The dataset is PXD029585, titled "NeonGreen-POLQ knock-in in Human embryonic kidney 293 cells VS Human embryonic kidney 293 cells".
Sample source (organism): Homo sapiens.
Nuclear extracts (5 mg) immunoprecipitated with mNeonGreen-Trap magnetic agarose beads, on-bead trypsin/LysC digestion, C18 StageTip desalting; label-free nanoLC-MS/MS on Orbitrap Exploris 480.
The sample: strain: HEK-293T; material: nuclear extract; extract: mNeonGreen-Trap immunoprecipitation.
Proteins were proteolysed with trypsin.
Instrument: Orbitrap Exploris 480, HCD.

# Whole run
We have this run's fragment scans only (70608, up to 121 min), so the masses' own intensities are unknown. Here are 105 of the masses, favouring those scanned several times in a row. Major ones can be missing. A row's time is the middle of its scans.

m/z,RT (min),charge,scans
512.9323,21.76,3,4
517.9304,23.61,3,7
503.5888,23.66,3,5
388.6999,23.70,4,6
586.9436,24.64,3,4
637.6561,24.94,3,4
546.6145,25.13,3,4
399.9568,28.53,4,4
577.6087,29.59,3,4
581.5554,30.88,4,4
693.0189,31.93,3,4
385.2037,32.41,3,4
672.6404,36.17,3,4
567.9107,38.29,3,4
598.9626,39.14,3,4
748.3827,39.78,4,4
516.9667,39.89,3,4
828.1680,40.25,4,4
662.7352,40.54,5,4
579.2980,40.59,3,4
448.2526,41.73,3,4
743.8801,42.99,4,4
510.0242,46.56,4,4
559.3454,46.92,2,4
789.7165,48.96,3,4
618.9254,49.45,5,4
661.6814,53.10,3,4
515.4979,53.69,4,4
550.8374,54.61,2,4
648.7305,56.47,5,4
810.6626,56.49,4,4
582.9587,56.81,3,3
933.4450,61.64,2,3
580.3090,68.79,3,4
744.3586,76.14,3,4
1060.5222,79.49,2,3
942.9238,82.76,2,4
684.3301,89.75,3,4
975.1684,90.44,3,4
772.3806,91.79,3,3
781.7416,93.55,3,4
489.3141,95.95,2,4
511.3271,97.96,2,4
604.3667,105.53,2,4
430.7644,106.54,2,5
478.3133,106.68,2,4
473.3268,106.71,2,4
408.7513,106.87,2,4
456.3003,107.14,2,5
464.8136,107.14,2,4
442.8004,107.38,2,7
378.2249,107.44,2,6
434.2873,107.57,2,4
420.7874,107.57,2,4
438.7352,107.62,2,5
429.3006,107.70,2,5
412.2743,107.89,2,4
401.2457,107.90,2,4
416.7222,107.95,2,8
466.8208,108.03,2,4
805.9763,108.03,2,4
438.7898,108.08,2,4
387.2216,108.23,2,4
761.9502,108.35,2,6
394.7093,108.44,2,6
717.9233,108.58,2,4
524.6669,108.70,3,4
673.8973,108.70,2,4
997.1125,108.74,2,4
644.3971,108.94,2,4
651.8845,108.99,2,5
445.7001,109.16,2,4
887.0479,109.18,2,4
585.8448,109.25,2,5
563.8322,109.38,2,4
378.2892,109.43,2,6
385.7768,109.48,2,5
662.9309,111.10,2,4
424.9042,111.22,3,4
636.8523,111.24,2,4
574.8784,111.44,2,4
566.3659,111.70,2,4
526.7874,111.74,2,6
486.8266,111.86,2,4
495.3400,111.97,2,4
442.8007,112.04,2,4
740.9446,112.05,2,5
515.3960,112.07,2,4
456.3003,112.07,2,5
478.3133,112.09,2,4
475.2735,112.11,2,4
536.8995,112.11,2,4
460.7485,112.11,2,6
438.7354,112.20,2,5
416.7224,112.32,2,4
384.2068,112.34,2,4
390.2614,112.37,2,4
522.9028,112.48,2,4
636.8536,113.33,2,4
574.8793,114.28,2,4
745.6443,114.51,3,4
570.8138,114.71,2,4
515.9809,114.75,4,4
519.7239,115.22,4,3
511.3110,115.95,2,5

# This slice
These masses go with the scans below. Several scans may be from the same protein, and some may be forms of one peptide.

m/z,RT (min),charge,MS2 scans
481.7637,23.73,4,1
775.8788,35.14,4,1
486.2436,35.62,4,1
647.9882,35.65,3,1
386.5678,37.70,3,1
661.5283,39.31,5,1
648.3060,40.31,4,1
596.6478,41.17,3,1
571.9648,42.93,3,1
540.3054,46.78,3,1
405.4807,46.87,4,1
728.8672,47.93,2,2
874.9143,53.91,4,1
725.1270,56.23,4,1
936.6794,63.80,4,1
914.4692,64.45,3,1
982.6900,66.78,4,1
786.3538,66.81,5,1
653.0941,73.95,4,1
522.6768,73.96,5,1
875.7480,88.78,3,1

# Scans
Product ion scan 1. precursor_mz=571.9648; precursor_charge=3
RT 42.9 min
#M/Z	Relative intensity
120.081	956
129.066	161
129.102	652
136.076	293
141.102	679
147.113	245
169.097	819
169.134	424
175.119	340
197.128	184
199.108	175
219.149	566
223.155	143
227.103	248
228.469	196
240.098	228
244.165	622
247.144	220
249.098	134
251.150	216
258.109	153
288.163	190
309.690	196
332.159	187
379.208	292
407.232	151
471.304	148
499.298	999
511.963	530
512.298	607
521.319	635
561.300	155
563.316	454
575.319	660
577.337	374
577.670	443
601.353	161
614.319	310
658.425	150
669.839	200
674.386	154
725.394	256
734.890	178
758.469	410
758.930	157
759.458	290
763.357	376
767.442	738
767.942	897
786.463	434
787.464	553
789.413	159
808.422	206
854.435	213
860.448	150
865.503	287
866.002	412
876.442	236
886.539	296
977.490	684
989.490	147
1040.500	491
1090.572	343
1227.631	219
Labelled peaks: 147.113 is y1+, 244.165 is y2+, 407.232 is y3+, 575.319 is y5+, 288.163 is y5++, 674.386 is y6+, 789.413 is y7+, 860.448 is y8+, 989.490 is y9+, 499.298 is b4+, 725.394 is b6+, 854.435 is b7+, 1040.500 is b9+, 129.102 is y1-H2O+, 471.304 is a4+, 332.159 is int PAY, 136.076 is imm(Y)
ID: TRLQPEEADVPAYPK
Est. probability: 0.99
Protein: Death-inducer obliterator 1 (DIDO1, Q9BTC0)
Another precursor seems to contribute: VFIQHITLSDEERK (3+, m/z 572.31): 247.144 is b2+, 561.300 is y4+, 763.357 is y6+, 876.442 is y7+, 977.490 is y8+, 1090.572 is y9+, 1227.631 is y10+

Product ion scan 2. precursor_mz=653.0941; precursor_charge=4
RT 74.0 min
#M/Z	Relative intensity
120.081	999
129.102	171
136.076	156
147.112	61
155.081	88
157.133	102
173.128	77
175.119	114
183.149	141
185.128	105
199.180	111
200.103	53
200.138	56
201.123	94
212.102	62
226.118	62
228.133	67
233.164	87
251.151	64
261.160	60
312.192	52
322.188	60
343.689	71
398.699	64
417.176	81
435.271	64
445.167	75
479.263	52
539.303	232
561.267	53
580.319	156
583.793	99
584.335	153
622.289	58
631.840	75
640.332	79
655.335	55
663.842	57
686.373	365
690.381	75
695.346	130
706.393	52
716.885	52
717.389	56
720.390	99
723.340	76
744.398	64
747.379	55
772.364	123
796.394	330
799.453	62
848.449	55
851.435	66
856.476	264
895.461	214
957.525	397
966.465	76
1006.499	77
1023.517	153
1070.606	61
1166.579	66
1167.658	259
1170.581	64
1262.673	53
Labelled peaks: 147.112 is y1+, 580.319 is y4+, 695.346 is y5+, 796.394 is y6+, 398.699 is y6++, 895.461 is y7+, 1023.517 is y8+, 1170.581 is y9+, 185.128 is b2+, 435.271 is b4+, 663.842 is b11++, 720.390 is b12++, 129.102 is y1-H2O+, 1006.499 is y8-NH3+, 655.335 is b11-NH3++, 157.133 is a2+, 322.188 is int ALH, 120.081 is imm(F), 136.076 is imm(Y)
ID: IALHIEKEMFNLFQVTDNRYK
Est. probability: 0.99
Protein: Death-inducer obliterator 1 (DIDO1, Q9BTC0)
Another precursor seems to contribute: QADFVQTPITGIFGGHIR (3+, m/z 653.01): 175.119 is y1+, 200.103 is b2+, 539.303 is y5+, 561.267 is b5+, 686.373 is y6+, 799.453 is y7+, 856.476 is y8+, 957.525 is y9+, 1070.606 is y10+, 1167.658 is y11+

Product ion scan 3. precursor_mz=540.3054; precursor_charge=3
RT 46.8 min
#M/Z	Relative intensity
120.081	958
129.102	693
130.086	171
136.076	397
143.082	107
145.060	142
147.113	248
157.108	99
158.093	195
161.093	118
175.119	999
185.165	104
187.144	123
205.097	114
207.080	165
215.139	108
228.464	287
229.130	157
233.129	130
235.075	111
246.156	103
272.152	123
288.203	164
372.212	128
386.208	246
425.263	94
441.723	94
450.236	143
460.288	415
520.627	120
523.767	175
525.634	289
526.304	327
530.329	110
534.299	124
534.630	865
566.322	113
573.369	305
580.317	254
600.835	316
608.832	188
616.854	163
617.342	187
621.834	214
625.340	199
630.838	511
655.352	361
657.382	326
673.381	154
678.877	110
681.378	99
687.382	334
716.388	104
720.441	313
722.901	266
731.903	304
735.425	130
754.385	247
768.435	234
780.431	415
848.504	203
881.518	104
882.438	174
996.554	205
Labelled peaks: 175.119 is y1+, 246.156 is y2+, 460.288 is y4+, 573.369 is y5+, 720.441 is y6+, 848.504 is y7+, 616.854 is y10++, 681.378 is y11++, 731.903 is y12++, 272.152 is b4++, 386.208 is b6++, 450.236 is b7++, 523.767 is b8++, 580.317 is b9++, 630.838 is b10++, 687.382 is b11++, 722.901 is b12++, 157.108 is y1-H2O+, 158.093 is y1-NH3+, 229.130 is y2-NH3+, 625.340 is b5-NH3+, 754.385 is b6-NH3+, 882.438 is b7-NH3+, 441.723 is b7-NH3++, 621.834 is b10-H2O++, 678.877 is b11-NH3++, 534.299 is p-H2O+++, 534.630 is p-NH3+++, 187.144 is int LT-CO, 215.139 is int LT, 120.081 is imm(F)
ID: RTERVEQFLTIAR
Est. probability: 0.99
Protein: Death-inducer obliterator 1 (DIDO1, Q9BTC0)
Another precursor seems to contribute: M(+15.99)SPYKDILETHLR (3+, m/z 540.28): 235.075 is b2+, 288.203 is y2+, 425.263 is y3+, 655.352 is y5+, 768.435 is y6+, 881.518 is y7+

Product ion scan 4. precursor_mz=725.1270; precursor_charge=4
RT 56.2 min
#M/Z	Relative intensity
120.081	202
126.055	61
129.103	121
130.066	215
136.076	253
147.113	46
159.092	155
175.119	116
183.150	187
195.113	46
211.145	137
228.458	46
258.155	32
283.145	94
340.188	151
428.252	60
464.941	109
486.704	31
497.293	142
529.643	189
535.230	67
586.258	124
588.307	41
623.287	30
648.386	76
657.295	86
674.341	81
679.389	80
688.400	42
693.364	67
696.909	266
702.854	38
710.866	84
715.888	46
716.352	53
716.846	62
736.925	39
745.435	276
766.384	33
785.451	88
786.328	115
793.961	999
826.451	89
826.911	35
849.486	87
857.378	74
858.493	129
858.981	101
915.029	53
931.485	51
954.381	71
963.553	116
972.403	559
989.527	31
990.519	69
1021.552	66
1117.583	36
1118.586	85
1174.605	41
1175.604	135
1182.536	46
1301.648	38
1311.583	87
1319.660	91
Labelled peaks: 175.119 is y1+, 648.386 is y11++, 696.909 is y12++, 464.941 is y12+++, 745.435 is y13++, 497.293 is y13+++, 793.961 is y14++, 529.643 is y14+++, 858.493 is y15++, 915.029 is y16++, 963.553 is y17++, 586.258 is b6+, 657.295 is b7+, 857.378 is b9+, 972.403 is b10+, 486.704 is b10++, 535.230 is b11++, 1182.536 is b12+, 1311.583 is b13+, 688.400 is y12-NH3++, 736.925 is y13-NH3++, 785.451 is y14-NH3++, 849.486 is y15-H2O++, 258.155 is a2+, 183.150 is int PL-CO, 195.113 is int PP, 211.145 is int PL, 340.188 is int PLE
ID: REGAGDAEADPLEPPPPQQQLGLSLRR
Est. probability: 0.90
Protein: Death-inducer obliterator 1 (DIDO1, Q9BTC0)

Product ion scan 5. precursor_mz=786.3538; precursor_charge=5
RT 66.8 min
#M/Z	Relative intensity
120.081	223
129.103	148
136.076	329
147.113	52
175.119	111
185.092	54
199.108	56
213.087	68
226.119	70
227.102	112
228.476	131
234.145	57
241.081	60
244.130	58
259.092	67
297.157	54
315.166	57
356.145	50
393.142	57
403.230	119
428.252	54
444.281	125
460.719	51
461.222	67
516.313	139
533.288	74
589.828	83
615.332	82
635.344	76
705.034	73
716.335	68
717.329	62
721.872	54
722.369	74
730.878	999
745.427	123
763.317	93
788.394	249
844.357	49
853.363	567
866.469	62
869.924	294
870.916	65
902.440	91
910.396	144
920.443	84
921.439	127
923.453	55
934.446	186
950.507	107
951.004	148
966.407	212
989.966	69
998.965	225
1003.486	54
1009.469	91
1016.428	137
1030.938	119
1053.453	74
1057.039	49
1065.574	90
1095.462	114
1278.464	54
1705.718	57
Labelled peaks: 175.119 is y1+, 403.230 is y3+, 516.313 is y4+, 745.427 is y6+, 730.878 is y12++, 788.394 is y13++, 869.924 is y14++, 934.446 is y15++, 998.965 is y16++, 244.130 is b2+, 315.166 is b3+, 428.252 is b4+, 1705.718 is b14+, 853.363 is b14++, 966.407 is b16++, 1030.938 is b17++, 1095.462 is b18++, 721.872 is y12-H2O++, 722.369 is y12-NH3++, 989.966 is y16-H2O++, 226.119 is b2-H2O+, 227.102 is b2-NH3+, 297.157 is b3-H2O+, 844.357 is b14-H2O++, 185.092 is int DP-CO, 213.087 is int DP, 241.081 is int EE-H2O, 259.092 is int EE, 356.145 is int PEE, 716.335 is int PERAFD, 120.081 is imm(F), 136.076 is imm(Y)
ID: DKALEEEEDDRPYDPEEEYDPERAFDTQLVER
Est. probability: 0.90
Protein: Death-inducer obliterator 1 (DIDO1, Q9BTC0)

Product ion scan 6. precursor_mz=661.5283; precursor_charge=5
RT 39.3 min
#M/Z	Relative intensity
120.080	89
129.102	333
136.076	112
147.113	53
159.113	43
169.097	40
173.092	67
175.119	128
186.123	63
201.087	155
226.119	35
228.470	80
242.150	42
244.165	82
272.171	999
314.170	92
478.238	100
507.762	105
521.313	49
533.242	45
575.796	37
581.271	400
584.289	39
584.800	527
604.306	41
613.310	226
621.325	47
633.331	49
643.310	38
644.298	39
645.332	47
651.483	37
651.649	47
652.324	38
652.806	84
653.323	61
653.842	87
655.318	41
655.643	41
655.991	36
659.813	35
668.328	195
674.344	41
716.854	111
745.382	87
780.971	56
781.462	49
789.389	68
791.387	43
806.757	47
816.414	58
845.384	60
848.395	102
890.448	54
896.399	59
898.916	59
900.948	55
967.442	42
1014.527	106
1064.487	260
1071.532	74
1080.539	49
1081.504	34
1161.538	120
Labelled peaks: 175.119 is y1+, 272.171 is y2+, 584.289 is y10++, 668.328 is y12++, 716.854 is y13++, 478.238 is y13+++, 201.087 is b2+, 314.170 is b3+, 659.813 is y12-NH3++, 173.092 is a2+, 120.080 is imm(F)
ID: AELFQQEQQSADKPASLPPASQASNHRDPR
Est. probability: 0.90
Protein: Death-inducer obliterator 1 (DIDO1, Q9BTC0)

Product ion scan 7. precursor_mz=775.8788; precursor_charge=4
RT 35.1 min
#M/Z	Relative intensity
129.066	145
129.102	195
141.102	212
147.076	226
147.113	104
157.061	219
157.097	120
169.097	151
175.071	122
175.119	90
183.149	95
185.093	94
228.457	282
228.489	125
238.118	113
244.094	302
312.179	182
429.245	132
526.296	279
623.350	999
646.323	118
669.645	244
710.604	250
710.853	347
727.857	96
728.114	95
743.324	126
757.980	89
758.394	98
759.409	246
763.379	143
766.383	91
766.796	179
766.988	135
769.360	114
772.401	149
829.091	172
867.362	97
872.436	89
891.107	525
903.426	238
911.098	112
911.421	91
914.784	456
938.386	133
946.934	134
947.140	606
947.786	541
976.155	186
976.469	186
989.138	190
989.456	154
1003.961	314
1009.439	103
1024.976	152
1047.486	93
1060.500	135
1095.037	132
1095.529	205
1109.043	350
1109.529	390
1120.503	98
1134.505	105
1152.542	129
Labelled peaks: 147.113 is y1+, 429.245 is y4+, 526.296 is y5+, 623.350 is y6+, 312.179 is y6++, 829.091 is y24+++, 891.107 is y26+++, 914.784 is y27+++, 947.140 is y28+++, 710.604 is y28++++, 976.155 is y29+++, 175.071 is b2+, 1134.505 is b23++, 129.102 is y1-H2O+, 157.061 is b2-H2O+, 244.094 is b3-H2O+, 147.076 is a2+, 710.853 is y28++++ isotope
ID: SSSPAGETEGDREPQARPGEGTAPLPPPGQK
Est. probability: 0.90
Protein: Death-inducer obliterator 1 (DIDO1, Q9BTC0)

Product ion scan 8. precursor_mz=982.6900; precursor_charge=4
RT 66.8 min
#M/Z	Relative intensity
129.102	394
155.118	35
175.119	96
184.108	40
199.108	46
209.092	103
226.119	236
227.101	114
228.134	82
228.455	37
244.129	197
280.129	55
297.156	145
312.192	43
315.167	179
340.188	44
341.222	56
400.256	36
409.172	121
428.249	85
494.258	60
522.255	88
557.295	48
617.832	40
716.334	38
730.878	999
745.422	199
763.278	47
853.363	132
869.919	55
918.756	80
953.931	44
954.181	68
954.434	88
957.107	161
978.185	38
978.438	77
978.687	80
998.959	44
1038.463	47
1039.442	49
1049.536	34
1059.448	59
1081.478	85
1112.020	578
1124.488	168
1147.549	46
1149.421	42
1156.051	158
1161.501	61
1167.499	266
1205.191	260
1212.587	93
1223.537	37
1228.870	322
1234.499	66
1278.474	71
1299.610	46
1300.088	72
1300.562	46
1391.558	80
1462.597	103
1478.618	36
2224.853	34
The same neutral mass as scan 5, at another charge and at about the same time. The peaks in common include scan 5's b3+, b4+, b14++, y1+, y6+, y12++, y14++ and y16++.
Labelled peaks: 175.119 is y1+, 745.422 is y6+, 617.832 is y10++, 730.878 is y12++, 869.919 is y14++, 998.959 is y16++, 1112.020 is y18++, 1299.610 is y21++, 918.756 is y22+++, 957.107 is y23+++, 1038.463 is y25+++, 1081.478 is y26+++, 1124.488 is y27+++, 1167.499 is y28+++, 1205.191 is y29+++, 1228.870 is y30+++, 953.931 is y31++++, 244.129 is b2+, 315.167 is b3+, 428.249 is b4+, 557.295 is b5+, 1059.448 is b9+, 853.363 is b14++, 1234.499 is b20++, 226.119 is b2-H2O+, 227.101 is b2-NH3+, 297.156 is b3-H2O+, 400.256 is a4+, 978.185 is p-H2O++++, 978.438 is p-NH3++++, 716.334 is int PERAFD, 763.278 is int PEEEYD, 954.181 is y31++++ isotope, 954.434 is y31++++ 2nd isotope, 978.687 is p-NH3++++ isotope
ID: DKALEEEEDDRPYDPEEEYDPERAFDTQLVER
Est. probability: 0.99
Protein: Death-inducer obliterator 1 (DIDO1, Q9BTC0)

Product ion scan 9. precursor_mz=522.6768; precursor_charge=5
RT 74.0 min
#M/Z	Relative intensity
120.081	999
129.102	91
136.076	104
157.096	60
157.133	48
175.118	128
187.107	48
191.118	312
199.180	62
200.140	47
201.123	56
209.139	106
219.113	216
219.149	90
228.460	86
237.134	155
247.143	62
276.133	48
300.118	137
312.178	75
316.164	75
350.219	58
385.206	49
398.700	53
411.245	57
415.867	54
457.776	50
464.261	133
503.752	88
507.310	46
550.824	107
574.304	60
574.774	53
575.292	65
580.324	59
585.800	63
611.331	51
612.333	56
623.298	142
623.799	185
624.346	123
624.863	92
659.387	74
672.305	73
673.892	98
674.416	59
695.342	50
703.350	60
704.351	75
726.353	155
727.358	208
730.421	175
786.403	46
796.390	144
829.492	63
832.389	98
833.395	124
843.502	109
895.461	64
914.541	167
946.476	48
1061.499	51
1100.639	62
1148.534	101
Same neutral mass as scan 2, in a different charge state and at about the same time. Recurring here: that scan's y4+, y5+, y6+, y6++ and y7+.
Labelled peaks: 580.324 is y4+, 695.342 is y5+, 796.390 is y6+, 398.700 is y6++, 895.461 is y7+, 585.800 is y9++, 312.178 is b8+++, 129.102 is y1-H2O+, 503.752 is y8-NH3++, 659.387 is b6-H2O+, 157.133 is a2+, 120.081 is imm(F), 136.076 is imm(Y)
ID: IALHIEKEMFNLFQVTDNRYK
Est. probability: 0.90
Protein: Death-inducer obliterator 1 (DIDO1, Q9BTC0)
Another precursor seems to contribute: HVINFDLPSDIEEYVHR (4+, m/z 521.51): 175.118 is y1+, 237.134 is b2+, 350.219 is b3+, 411.245 is y3+, 464.261 is b4+, 574.304 is y4+, 611.331 is b5+, 703.350 is y5+, 726.353 is b6+, 832.389 is y6+

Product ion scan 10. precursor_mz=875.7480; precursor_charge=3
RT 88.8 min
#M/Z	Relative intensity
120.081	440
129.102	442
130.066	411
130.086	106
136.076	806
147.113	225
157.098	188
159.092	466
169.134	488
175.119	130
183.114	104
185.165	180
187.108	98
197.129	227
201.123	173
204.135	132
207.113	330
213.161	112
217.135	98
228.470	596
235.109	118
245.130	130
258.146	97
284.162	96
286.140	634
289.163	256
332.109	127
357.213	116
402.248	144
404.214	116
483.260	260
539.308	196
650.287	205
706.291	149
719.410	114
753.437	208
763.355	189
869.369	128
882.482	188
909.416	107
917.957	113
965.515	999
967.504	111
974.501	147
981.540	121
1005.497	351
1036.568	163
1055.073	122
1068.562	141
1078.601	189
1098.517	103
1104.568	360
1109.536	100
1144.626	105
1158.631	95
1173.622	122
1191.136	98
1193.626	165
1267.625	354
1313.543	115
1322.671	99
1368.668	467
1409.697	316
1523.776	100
Labelled peaks: 175.119 is y1+, 289.163 is y3+, 402.248 is y4+, 539.308 is y5+, 753.437 is y7+, 965.515 is y9+, 483.260 is y9++, 1078.601 is y10+, 1193.626 is y11+, 1322.671 is y12+, 1409.697 is y13+, 235.109 is b2+, 207.113 is a2+, 284.162 is int PVS, 332.109 is int SED, 120.081 is imm(F), 136.076 is imm(Y)
ID: AYPVSGCFDYLSEDLPDTIHIGGR
Est. probability: 0.90
Protein: Death-inducer obliterator 1 (DIDO1, Q9BTC0)

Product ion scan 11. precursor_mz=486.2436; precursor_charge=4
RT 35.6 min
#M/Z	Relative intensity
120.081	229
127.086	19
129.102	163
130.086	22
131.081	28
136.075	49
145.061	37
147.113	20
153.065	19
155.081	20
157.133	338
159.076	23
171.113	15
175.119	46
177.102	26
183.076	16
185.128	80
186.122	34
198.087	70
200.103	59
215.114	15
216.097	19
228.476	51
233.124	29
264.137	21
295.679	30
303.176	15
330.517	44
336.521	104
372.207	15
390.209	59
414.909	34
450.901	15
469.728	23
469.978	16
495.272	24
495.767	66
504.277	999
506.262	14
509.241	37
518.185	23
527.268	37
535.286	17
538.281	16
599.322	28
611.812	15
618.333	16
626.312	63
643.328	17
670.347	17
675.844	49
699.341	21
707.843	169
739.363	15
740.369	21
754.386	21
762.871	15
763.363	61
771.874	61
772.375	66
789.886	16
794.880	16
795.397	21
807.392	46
Labelled peaks: 175.119 is y1+, 303.176 is y3+, 390.209 is y4+, 527.268 is y5+, 264.137 is y5++, 504.277 is y9++, 336.521 is y9+++, 626.312 is y11++, 707.843 is y12++, 771.874 is y13++, 807.392 is y14++, 185.128 is b2+, 215.114 is y2-NH3+, 495.272 is y9-H2O++, 495.767 is y9-NH3++, 762.871 is y13-H2O++, 763.363 is y13-NH3++, 699.341 is b13-H2O++, 157.133 is a2+, 131.081 is int SA-CO, 145.061 is int GS, 159.076 is int SA, 171.113 is int LG, 198.087 is int GSA-H2O, 200.103 is int AQ, 216.097 is int GSA, 136.075 is imm(Y), 772.375 is y13++ isotope
ID: ALGSAQYEDPRNLHSAGR
Est. probability: 0.99
Protein: Death-inducer obliterator 1 (DIDO1, Q9BTC0)

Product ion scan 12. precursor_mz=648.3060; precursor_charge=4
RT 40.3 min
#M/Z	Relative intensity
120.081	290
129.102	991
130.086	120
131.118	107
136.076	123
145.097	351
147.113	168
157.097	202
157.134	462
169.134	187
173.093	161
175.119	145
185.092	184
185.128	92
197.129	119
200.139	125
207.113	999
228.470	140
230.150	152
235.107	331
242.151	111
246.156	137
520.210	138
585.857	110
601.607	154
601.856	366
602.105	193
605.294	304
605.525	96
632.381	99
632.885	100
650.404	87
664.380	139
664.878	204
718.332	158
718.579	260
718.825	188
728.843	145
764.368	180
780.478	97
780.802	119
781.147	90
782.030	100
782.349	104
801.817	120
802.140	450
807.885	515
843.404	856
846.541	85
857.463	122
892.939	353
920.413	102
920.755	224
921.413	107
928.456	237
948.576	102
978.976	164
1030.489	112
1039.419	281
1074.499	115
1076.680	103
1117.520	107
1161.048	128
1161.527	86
Labelled peaks: 175.119 is y1+, 246.156 is y2+, 843.404 is y7+, 728.843 is y13++, 764.368 is y14++, 807.885 is y15++, 892.939 is y17++, 928.456 is y18++, 978.976 is y19++, 1030.489 is y20++, 1117.520 is y22++, 1161.048 is y23++, 173.093 is b2+, 782.349 is b24+++, 145.097 is a2+, 242.151 is a3+
ID: TAPSSSCTAVASAASRPDSTHMVEAR
Est. probability: 0.99
Protein: Death-inducer obliterator 1 (DIDO1, Q9BTC0)

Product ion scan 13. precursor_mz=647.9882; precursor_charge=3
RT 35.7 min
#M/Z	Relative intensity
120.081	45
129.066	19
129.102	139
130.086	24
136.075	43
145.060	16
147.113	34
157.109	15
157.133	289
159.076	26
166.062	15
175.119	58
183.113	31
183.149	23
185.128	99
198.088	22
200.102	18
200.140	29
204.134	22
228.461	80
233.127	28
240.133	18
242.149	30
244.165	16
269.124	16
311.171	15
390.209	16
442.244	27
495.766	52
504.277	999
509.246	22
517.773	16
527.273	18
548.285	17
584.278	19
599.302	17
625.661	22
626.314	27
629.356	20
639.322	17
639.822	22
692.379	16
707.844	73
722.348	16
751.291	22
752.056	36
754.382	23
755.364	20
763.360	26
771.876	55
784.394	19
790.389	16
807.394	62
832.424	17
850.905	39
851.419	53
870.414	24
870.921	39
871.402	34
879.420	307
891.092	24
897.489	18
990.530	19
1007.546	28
Same neutral mass as scan 11, at another charge and at about the same time. Shared peaks include that scan's y1+, y4+, y5+, y9++, y11++, y12++, y13++ and y14++.
Labelled peaks: 175.119 is y1+, 390.209 is y4+, 527.273 is y5+, 1007.546 is y9+, 504.277 is y9++, 626.314 is y11++, 707.844 is y12++, 771.876 is y13++, 807.394 is y14++, 850.905 is y15++, 879.420 is y16++, 185.128 is b2+, 242.149 is b3+, 157.109 is y1-H2O+, 990.530 is y9-NH3+, 495.766 is y9-NH3++, 763.360 is y13-NH3++, 870.414 is y16-H2O++, 311.171 is b4-H2O+, 157.133 is a2+, 129.066 is int AG, 145.060 is int GS, 159.076 is int SA, 200.102 is int AQ, 136.075 is imm(Y), 870.921 is y16-H2O++ isotope
ID: ALGSAQYEDPRNLHSAGR
Est. probability: 0.99
Protein: Death-inducer obliterator 1 (DIDO1, Q9BTC0)

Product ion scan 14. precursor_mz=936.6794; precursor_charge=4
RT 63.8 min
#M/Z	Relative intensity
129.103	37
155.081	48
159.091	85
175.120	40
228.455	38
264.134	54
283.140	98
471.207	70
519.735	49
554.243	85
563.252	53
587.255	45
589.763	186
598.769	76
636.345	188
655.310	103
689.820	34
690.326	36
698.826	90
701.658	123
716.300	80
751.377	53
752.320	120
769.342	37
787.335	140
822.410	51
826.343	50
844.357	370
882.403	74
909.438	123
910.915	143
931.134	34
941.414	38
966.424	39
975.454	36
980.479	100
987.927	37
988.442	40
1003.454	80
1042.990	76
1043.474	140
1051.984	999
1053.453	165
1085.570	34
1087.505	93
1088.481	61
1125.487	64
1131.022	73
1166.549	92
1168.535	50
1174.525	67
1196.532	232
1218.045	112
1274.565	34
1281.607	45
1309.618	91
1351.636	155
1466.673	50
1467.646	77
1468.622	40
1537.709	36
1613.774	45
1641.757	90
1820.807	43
Labelled peaks: 636.345 is y5+, 751.377 is y6+, 822.410 is y7+, 909.438 is y8+, 980.479 is y9+, 1166.549 is y10+, 1351.636 is y12+, 1466.673 is y13+, 1537.709 is y14+, 882.403 is y16++, 1820.807 is y17+, 910.915 is y17++, 1003.454 is y19++, 1051.984 is y20++, 701.658 is y20+++, 1087.505 is y21++, 1131.022 is y22++, 1174.525 is y23++, 1218.045 is y24++, 587.255 is b4+, 716.300 is b5+, 787.335 is b6+, 844.357 is b7+, 941.414 is b8+, 471.207 is b8++, 519.735 is b9++, 1125.487 is b10+, 563.252 is b10++, 1196.532 is b11+, 598.769 is b11++, 1309.618 is b12+, 655.310 is b12++, 698.826 is b13++, 1641.757 is b16+, 129.103 is y1-H2O+, 966.424 is y18-NH3++, 1043.474 is y20-NH3++, 826.343 is b7-H2O+, 554.243 is b10-H2O++, 589.763 is b11-H2O++, 689.820 is b13-H2O++, 1168.535 is a11+, 155.081 is int GP, 283.140 is int PGQ, 159.091 is imm(W), 690.326 is b13-H2O++ isotope
ID: DRWEEAGPPSALSSSAPGQGPEADGQWASADFREGK
Est. probability: 0.99
Protein: Death-inducer obliterator 1 (DIDO1, Q9BTC0)

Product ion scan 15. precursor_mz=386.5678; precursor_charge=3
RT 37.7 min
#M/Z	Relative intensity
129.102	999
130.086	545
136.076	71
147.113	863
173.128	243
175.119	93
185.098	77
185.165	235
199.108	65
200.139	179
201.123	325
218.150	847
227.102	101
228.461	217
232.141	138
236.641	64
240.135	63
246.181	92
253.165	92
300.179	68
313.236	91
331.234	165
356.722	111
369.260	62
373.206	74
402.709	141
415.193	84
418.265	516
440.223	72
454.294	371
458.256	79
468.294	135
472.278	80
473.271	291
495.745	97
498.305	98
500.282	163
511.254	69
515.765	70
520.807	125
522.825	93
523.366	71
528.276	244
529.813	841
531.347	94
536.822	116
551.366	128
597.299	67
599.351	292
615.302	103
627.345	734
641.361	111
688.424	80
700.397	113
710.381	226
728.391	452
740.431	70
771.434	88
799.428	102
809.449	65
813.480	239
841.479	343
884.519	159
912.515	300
Labelled peaks: 147.113 is y1+, 218.150 is y2+, 331.234 is y3+, 418.265 is y4+, 531.347 is y5+, 473.271 is y8++, 529.813 is y9++, 369.260 is b3+, 498.305 is b4+, 627.345 is b5+, 740.431 is b6+, 129.102 is y1-H2O+, 130.086 is y1-NH3+, 200.139 is y2-H2O+, 201.123 is y2-NH3+, 520.807 is y9-H2O++, 809.449 is b7-H2O+, 185.165 is a2+, 599.351 is a5+, 415.193 is int REE, 528.276 is int LREE
ID: VLREEISLAK
Est. probability: 0.99
Protein: Death-inducer obliterator 1 (DIDO1, Q9BTC0)

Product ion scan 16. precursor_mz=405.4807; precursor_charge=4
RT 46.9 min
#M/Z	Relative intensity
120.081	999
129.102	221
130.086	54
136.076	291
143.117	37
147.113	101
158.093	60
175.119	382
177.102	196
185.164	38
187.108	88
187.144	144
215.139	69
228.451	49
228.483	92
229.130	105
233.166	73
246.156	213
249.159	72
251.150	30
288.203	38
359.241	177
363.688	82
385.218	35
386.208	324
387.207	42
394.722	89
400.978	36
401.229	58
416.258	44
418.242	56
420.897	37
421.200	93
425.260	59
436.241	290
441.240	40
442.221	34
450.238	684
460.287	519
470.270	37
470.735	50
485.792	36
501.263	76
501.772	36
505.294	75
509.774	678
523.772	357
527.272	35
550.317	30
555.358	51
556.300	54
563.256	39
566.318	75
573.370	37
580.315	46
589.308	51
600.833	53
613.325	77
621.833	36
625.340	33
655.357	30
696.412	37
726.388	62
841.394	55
The same neutral mass as scan 3, at another charge and at about the same time. Shared peaks include scan 3's b6++, b7++, b8++, b9++, y1+, y2+, y4+ and y5+.
Labelled peaks: 175.119 is y1+, 246.156 is y2+, 359.241 is y3+, 460.287 is y4+, 573.370 is y5+, 386.208 is b6++, 450.238 is b7++, 523.772 is b8++, 580.315 is b9++, 420.897 is b10+++, 158.093 is y1-NH3+, 229.130 is y2-NH3+, 555.358 is y5-H2O+, 625.340 is b5-NH3+, 621.833 is b10-H2O++, 400.978 is p-H2O++++, 187.144 is int LT-CO, 215.139 is int LT, 385.218 is int ERV, 120.081 is imm(F), 401.229 is p-H2O++++ isotope
ID: RTERVEQFLTIAR
Est. probability: 0.99
Protein: Death-inducer obliterator 1 (DIDO1, Q9BTC0)

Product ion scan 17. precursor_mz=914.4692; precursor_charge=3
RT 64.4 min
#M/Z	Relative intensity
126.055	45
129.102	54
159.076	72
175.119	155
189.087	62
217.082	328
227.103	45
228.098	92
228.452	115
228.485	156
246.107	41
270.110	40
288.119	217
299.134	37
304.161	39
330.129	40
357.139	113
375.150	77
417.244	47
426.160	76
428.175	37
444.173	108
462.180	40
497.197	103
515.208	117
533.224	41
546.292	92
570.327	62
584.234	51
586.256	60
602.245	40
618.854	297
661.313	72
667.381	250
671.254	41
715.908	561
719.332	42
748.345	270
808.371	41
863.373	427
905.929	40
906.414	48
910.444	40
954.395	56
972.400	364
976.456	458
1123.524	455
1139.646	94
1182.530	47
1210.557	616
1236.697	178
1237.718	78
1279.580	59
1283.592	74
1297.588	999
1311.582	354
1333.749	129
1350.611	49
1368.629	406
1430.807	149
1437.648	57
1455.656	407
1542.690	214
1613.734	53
Compared with scan 4, this peptide measures about 156.09 Da lighter. The peaks in common include that scan's b6+, b10+, b12+, b13+ and y1+. Shifted by that mass, divided by the ion's charge: that scan's y11++ to 570.327 (y10++ here), y12++ to 618.854 (y11++ here), y13++ to 667.381 (y12++ here), y14++ to 715.908 (y13++ here).
Labelled peaks: 175.119 is y1+, 1139.646 is y10+, 570.327 is y10++, 1236.697 is y11+, 618.854 is y11++, 1333.749 is y12+, 667.381 is y12++, 1430.807 is y13+, 715.908 is y13++, 586.256 is b6+, 972.400 is b10+, 1182.530 is b12+, 1311.582 is b13+, 954.395 is b10-H2O+
ID: REGAGDAEADPLEPPPPQQQLGLSLR
Est. probability: 0.90
Protein: Death-inducer obliterator 1 (DIDO1, Q9BTC0)
Another precursor seems to contribute: TDASSASSFLDSDELER (2+, m/z 915.41): 217.082 is b2+, 288.119 is b3+, 304.161 is y2+, 375.150 is b4+, 417.244 is y3+, 462.180 is b5+, 661.313 is y5+, 748.345 is y6+, 863.373 is y7+, 976.456 is y8+, 1123.524 is y9+, 1210.557 is y10+, 1297.588 is y11+, 1368.629 is y12+, 1455.656 is y13+, 1542.690 is y14+, 1613.734 is y15+

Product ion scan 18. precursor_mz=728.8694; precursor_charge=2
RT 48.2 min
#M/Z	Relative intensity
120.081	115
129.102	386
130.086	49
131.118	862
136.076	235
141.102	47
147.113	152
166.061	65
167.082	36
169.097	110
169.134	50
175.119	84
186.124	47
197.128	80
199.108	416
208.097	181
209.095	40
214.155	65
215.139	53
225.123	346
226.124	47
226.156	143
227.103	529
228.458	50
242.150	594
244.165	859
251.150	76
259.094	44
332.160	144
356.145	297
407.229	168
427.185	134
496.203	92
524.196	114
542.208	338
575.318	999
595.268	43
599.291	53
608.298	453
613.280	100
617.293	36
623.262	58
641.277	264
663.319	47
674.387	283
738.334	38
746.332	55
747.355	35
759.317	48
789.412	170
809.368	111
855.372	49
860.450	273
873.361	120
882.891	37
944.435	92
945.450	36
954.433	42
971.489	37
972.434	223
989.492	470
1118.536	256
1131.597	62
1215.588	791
Against scan 1, this peptide measures about 257.15 Da lighter. The peaks in common include that scan's y1+, y2+, y3+, y5+, y6+, y7+, y8+ and y9+. Shifted by that mass: scan 1's b4+ to 242.150 (b2+ here).
Labelled peaks: 147.113 is y1+, 244.165 is y2+, 407.229 is y3+, 575.318 is y5+, 674.387 is y6+, 789.412 is y7+, 860.450 is y8+, 989.492 is y9+, 1118.536 is y10+, 1215.588 is y11+, 608.298 is y11++, 242.150 is b2+, 129.102 is y1-H2O+, 130.086 is y1-NH3+, 226.156 is y2-H2O+, 971.489 is y9-H2O+, 599.291 is y11-H2O++, 663.319 is y12-H2O++, 225.123 is b2-NH3+, 214.155 is a2+, 141.102 is int PA-CO, 169.097 is int PA, 169.134 is int VP-CO, 197.128 is int VP, 199.108 is int PE-CO, 227.103 is int PE, 259.094 is int EE, 332.160 is int PAY, 356.145 is int PEE, 427.185 is int PEEA, 542.208 is int PEEAD, 641.277 is int PEEADV, 136.076 is imm(Y)
ID: LQPEEADVPAYPK
Est. probability: 0.99
Protein: Death-inducer obliterator 1 (DIDO1, Q9BTC0)

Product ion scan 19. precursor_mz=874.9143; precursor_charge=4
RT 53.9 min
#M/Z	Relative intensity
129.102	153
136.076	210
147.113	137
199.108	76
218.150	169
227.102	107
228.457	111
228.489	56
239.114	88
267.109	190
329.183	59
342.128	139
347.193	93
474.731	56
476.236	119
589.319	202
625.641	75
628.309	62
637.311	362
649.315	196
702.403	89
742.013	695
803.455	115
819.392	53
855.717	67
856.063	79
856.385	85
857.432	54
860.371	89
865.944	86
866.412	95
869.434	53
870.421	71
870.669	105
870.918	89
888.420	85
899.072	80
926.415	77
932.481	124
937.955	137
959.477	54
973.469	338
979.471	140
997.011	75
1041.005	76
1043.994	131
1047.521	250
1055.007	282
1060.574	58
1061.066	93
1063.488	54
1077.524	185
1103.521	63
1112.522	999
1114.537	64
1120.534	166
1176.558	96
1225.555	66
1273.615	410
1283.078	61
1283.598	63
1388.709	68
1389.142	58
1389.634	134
Labelled peaks: 147.113 is y1+, 218.150 is y2+, 347.193 is y3+, 476.236 is y4+, 589.319 is y5+, 702.403 is y6+, 803.455 is y7+, 1047.521 is y9+, 1176.558 is y10+, 1273.615 is y11+, 637.311 is y11++, 1077.524 is y29+++, 1120.534 is y30+++, 267.109 is b2+, 474.731 is b8++, 888.420 is b16++, 937.955 is b17++, 625.641 is b17+++, 973.469 is b18++, 649.315 is b18+++, 1055.007 is b19++, 1112.522 is b20++, 742.013 is b20+++, 1225.555 is b22++, 1283.078 is b23++, 855.717 is b23+++, 129.102 is y1-H2O+, 329.183 is y3-H2O+, 628.309 is y11-H2O++, 1103.521 is b20-H2O++, 239.114 is a2+, 199.108 is int PE-CO, 227.102 is int PE, 342.128 is int DPE, 136.076 is imm(Y)
ID: HEVERAPEAAAAEREEVAYDPEDETILEEAK
Est. probability: 0.99
Protein: Death-inducer obliterator 1 (DIDO1, Q9BTC0)

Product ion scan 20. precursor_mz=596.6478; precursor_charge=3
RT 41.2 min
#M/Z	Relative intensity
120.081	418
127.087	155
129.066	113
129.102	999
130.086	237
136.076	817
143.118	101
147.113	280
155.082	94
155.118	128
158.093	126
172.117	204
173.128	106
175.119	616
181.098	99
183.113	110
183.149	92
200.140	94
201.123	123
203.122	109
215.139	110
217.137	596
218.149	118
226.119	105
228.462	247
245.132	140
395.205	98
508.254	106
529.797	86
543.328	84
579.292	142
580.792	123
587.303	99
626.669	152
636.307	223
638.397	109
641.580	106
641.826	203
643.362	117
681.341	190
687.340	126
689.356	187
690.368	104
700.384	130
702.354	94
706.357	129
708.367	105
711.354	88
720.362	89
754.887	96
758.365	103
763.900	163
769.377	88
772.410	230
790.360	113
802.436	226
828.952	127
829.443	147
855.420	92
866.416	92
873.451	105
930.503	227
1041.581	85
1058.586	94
Labelled peaks: 175.119 is y1+, 689.356 is y5+, 802.436 is y6+, 930.503 is y7+, 1058.586 is y8+, 529.797 is y8++, 643.362 is y10++, 772.410 is y12++, 828.952 is y13++, 245.132 is b2+, 158.093 is y1-NH3+, 1041.581 is y8-NH3+, 763.900 is y12-NH3++, 217.137 is a2+
ID: MLEELNKQIEEQKR
Est. probability: 0.99
Protein: Death-inducer obliterator 1 (DIDO1, Q9BTC0)

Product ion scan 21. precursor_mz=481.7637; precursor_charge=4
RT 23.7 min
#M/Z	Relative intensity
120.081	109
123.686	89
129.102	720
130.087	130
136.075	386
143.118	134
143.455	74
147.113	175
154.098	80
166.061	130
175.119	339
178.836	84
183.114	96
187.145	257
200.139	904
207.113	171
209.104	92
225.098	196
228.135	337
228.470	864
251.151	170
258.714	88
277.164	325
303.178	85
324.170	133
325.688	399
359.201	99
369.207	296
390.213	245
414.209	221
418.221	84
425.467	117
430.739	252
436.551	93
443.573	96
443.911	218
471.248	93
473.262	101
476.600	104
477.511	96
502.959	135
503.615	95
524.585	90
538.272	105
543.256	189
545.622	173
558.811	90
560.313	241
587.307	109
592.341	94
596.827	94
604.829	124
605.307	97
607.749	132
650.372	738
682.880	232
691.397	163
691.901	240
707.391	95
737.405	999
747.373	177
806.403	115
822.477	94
Labelled peaks: 175.119 is y1+, 390.213 is y3+, 560.313 is y5+, 592.341 is y10++, 691.397 is y12++, 414.209 is b3+, 543.256 is b4+, 682.880 is b11++, 477.511 is p-NH3++++, 691.901 is y12++ isotope
ID: REQEPTERPLKGIQSR
Est. probability: 0.90
Protein: Death-inducer obliterator 1 (DIDO1, Q9BTC0)

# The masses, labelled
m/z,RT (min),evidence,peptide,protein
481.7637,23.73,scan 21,REQEPTERPLKGIQSR,DIDO1
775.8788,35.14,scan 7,SSSPAGETEGDREPQARPGEGTAPLPPPGQK,DIDO1
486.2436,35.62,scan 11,ALGSAQYEDPRNLHSAGR,DIDO1
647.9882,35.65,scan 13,ALGSAQYEDPRNLHSAGR,DIDO1
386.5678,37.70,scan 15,VLREEISLAK,DIDO1
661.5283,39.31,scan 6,AELFQQEQQSADKPASLPPASQASNHRDPR,DIDO1
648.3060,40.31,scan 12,TAPSSSCTAVASAASRPDSTHMVEAR,DIDO1
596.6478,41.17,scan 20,MLEELNKQIEEQKR,DIDO1
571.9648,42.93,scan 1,TRLQPEEADVPAYPK,DIDO1
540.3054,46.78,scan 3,RTERVEQFLTIAR,DIDO1
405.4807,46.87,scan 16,RTERVEQFLTIAR,DIDO1
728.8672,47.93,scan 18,LQPEEADVPAYPK,DIDO1
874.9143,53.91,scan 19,HEVERAPEAAAAEREEVAYDPEDETILEEAK,DIDO1
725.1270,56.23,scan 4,REGAGDAEADPLEPPPPQQQLGLSLRR,DIDO1
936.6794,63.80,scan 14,DRWEEAGPPSALSSSAPGQGPEADGQWASADFREGK,DIDO1
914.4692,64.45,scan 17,REGAGDAEADPLEPPPPQQQLGLSLR,DIDO1
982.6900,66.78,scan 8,DKALEEEEDDRPYDPEEEYDPERAFDTQLVER,DIDO1
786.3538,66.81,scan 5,DKALEEEEDDRPYDPEEEYDPERAFDTQLVER,DIDO1
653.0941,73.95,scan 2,IALHIEKEMFNLFQVTDNRYK,DIDO1
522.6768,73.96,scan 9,IALHIEKEMFNLFQVTDNRYK,DIDO1
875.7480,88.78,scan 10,AYPVSGCFDYLSEDLPDTIHIGGR,DIDO1

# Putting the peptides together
- Scans 1, 2, 3, 4, 5, 6, 7, 8, 9, 10, 11, 12, 13, 14, 15, 16, 17, 18, 19, 20 and 21: 17 peptides of Death-inducer obliterator 1 (DIDO1, Q9BTC0). These scans cover residues 37-63, 70-82, 172-187, 702-722, 744-753, 970-995, 1073-1096, 1216-1230, 1373-1404, 1408-1438, 1478-1491, 1532-1561, 1694-1742 and 2039-2074 of its 2240 residues.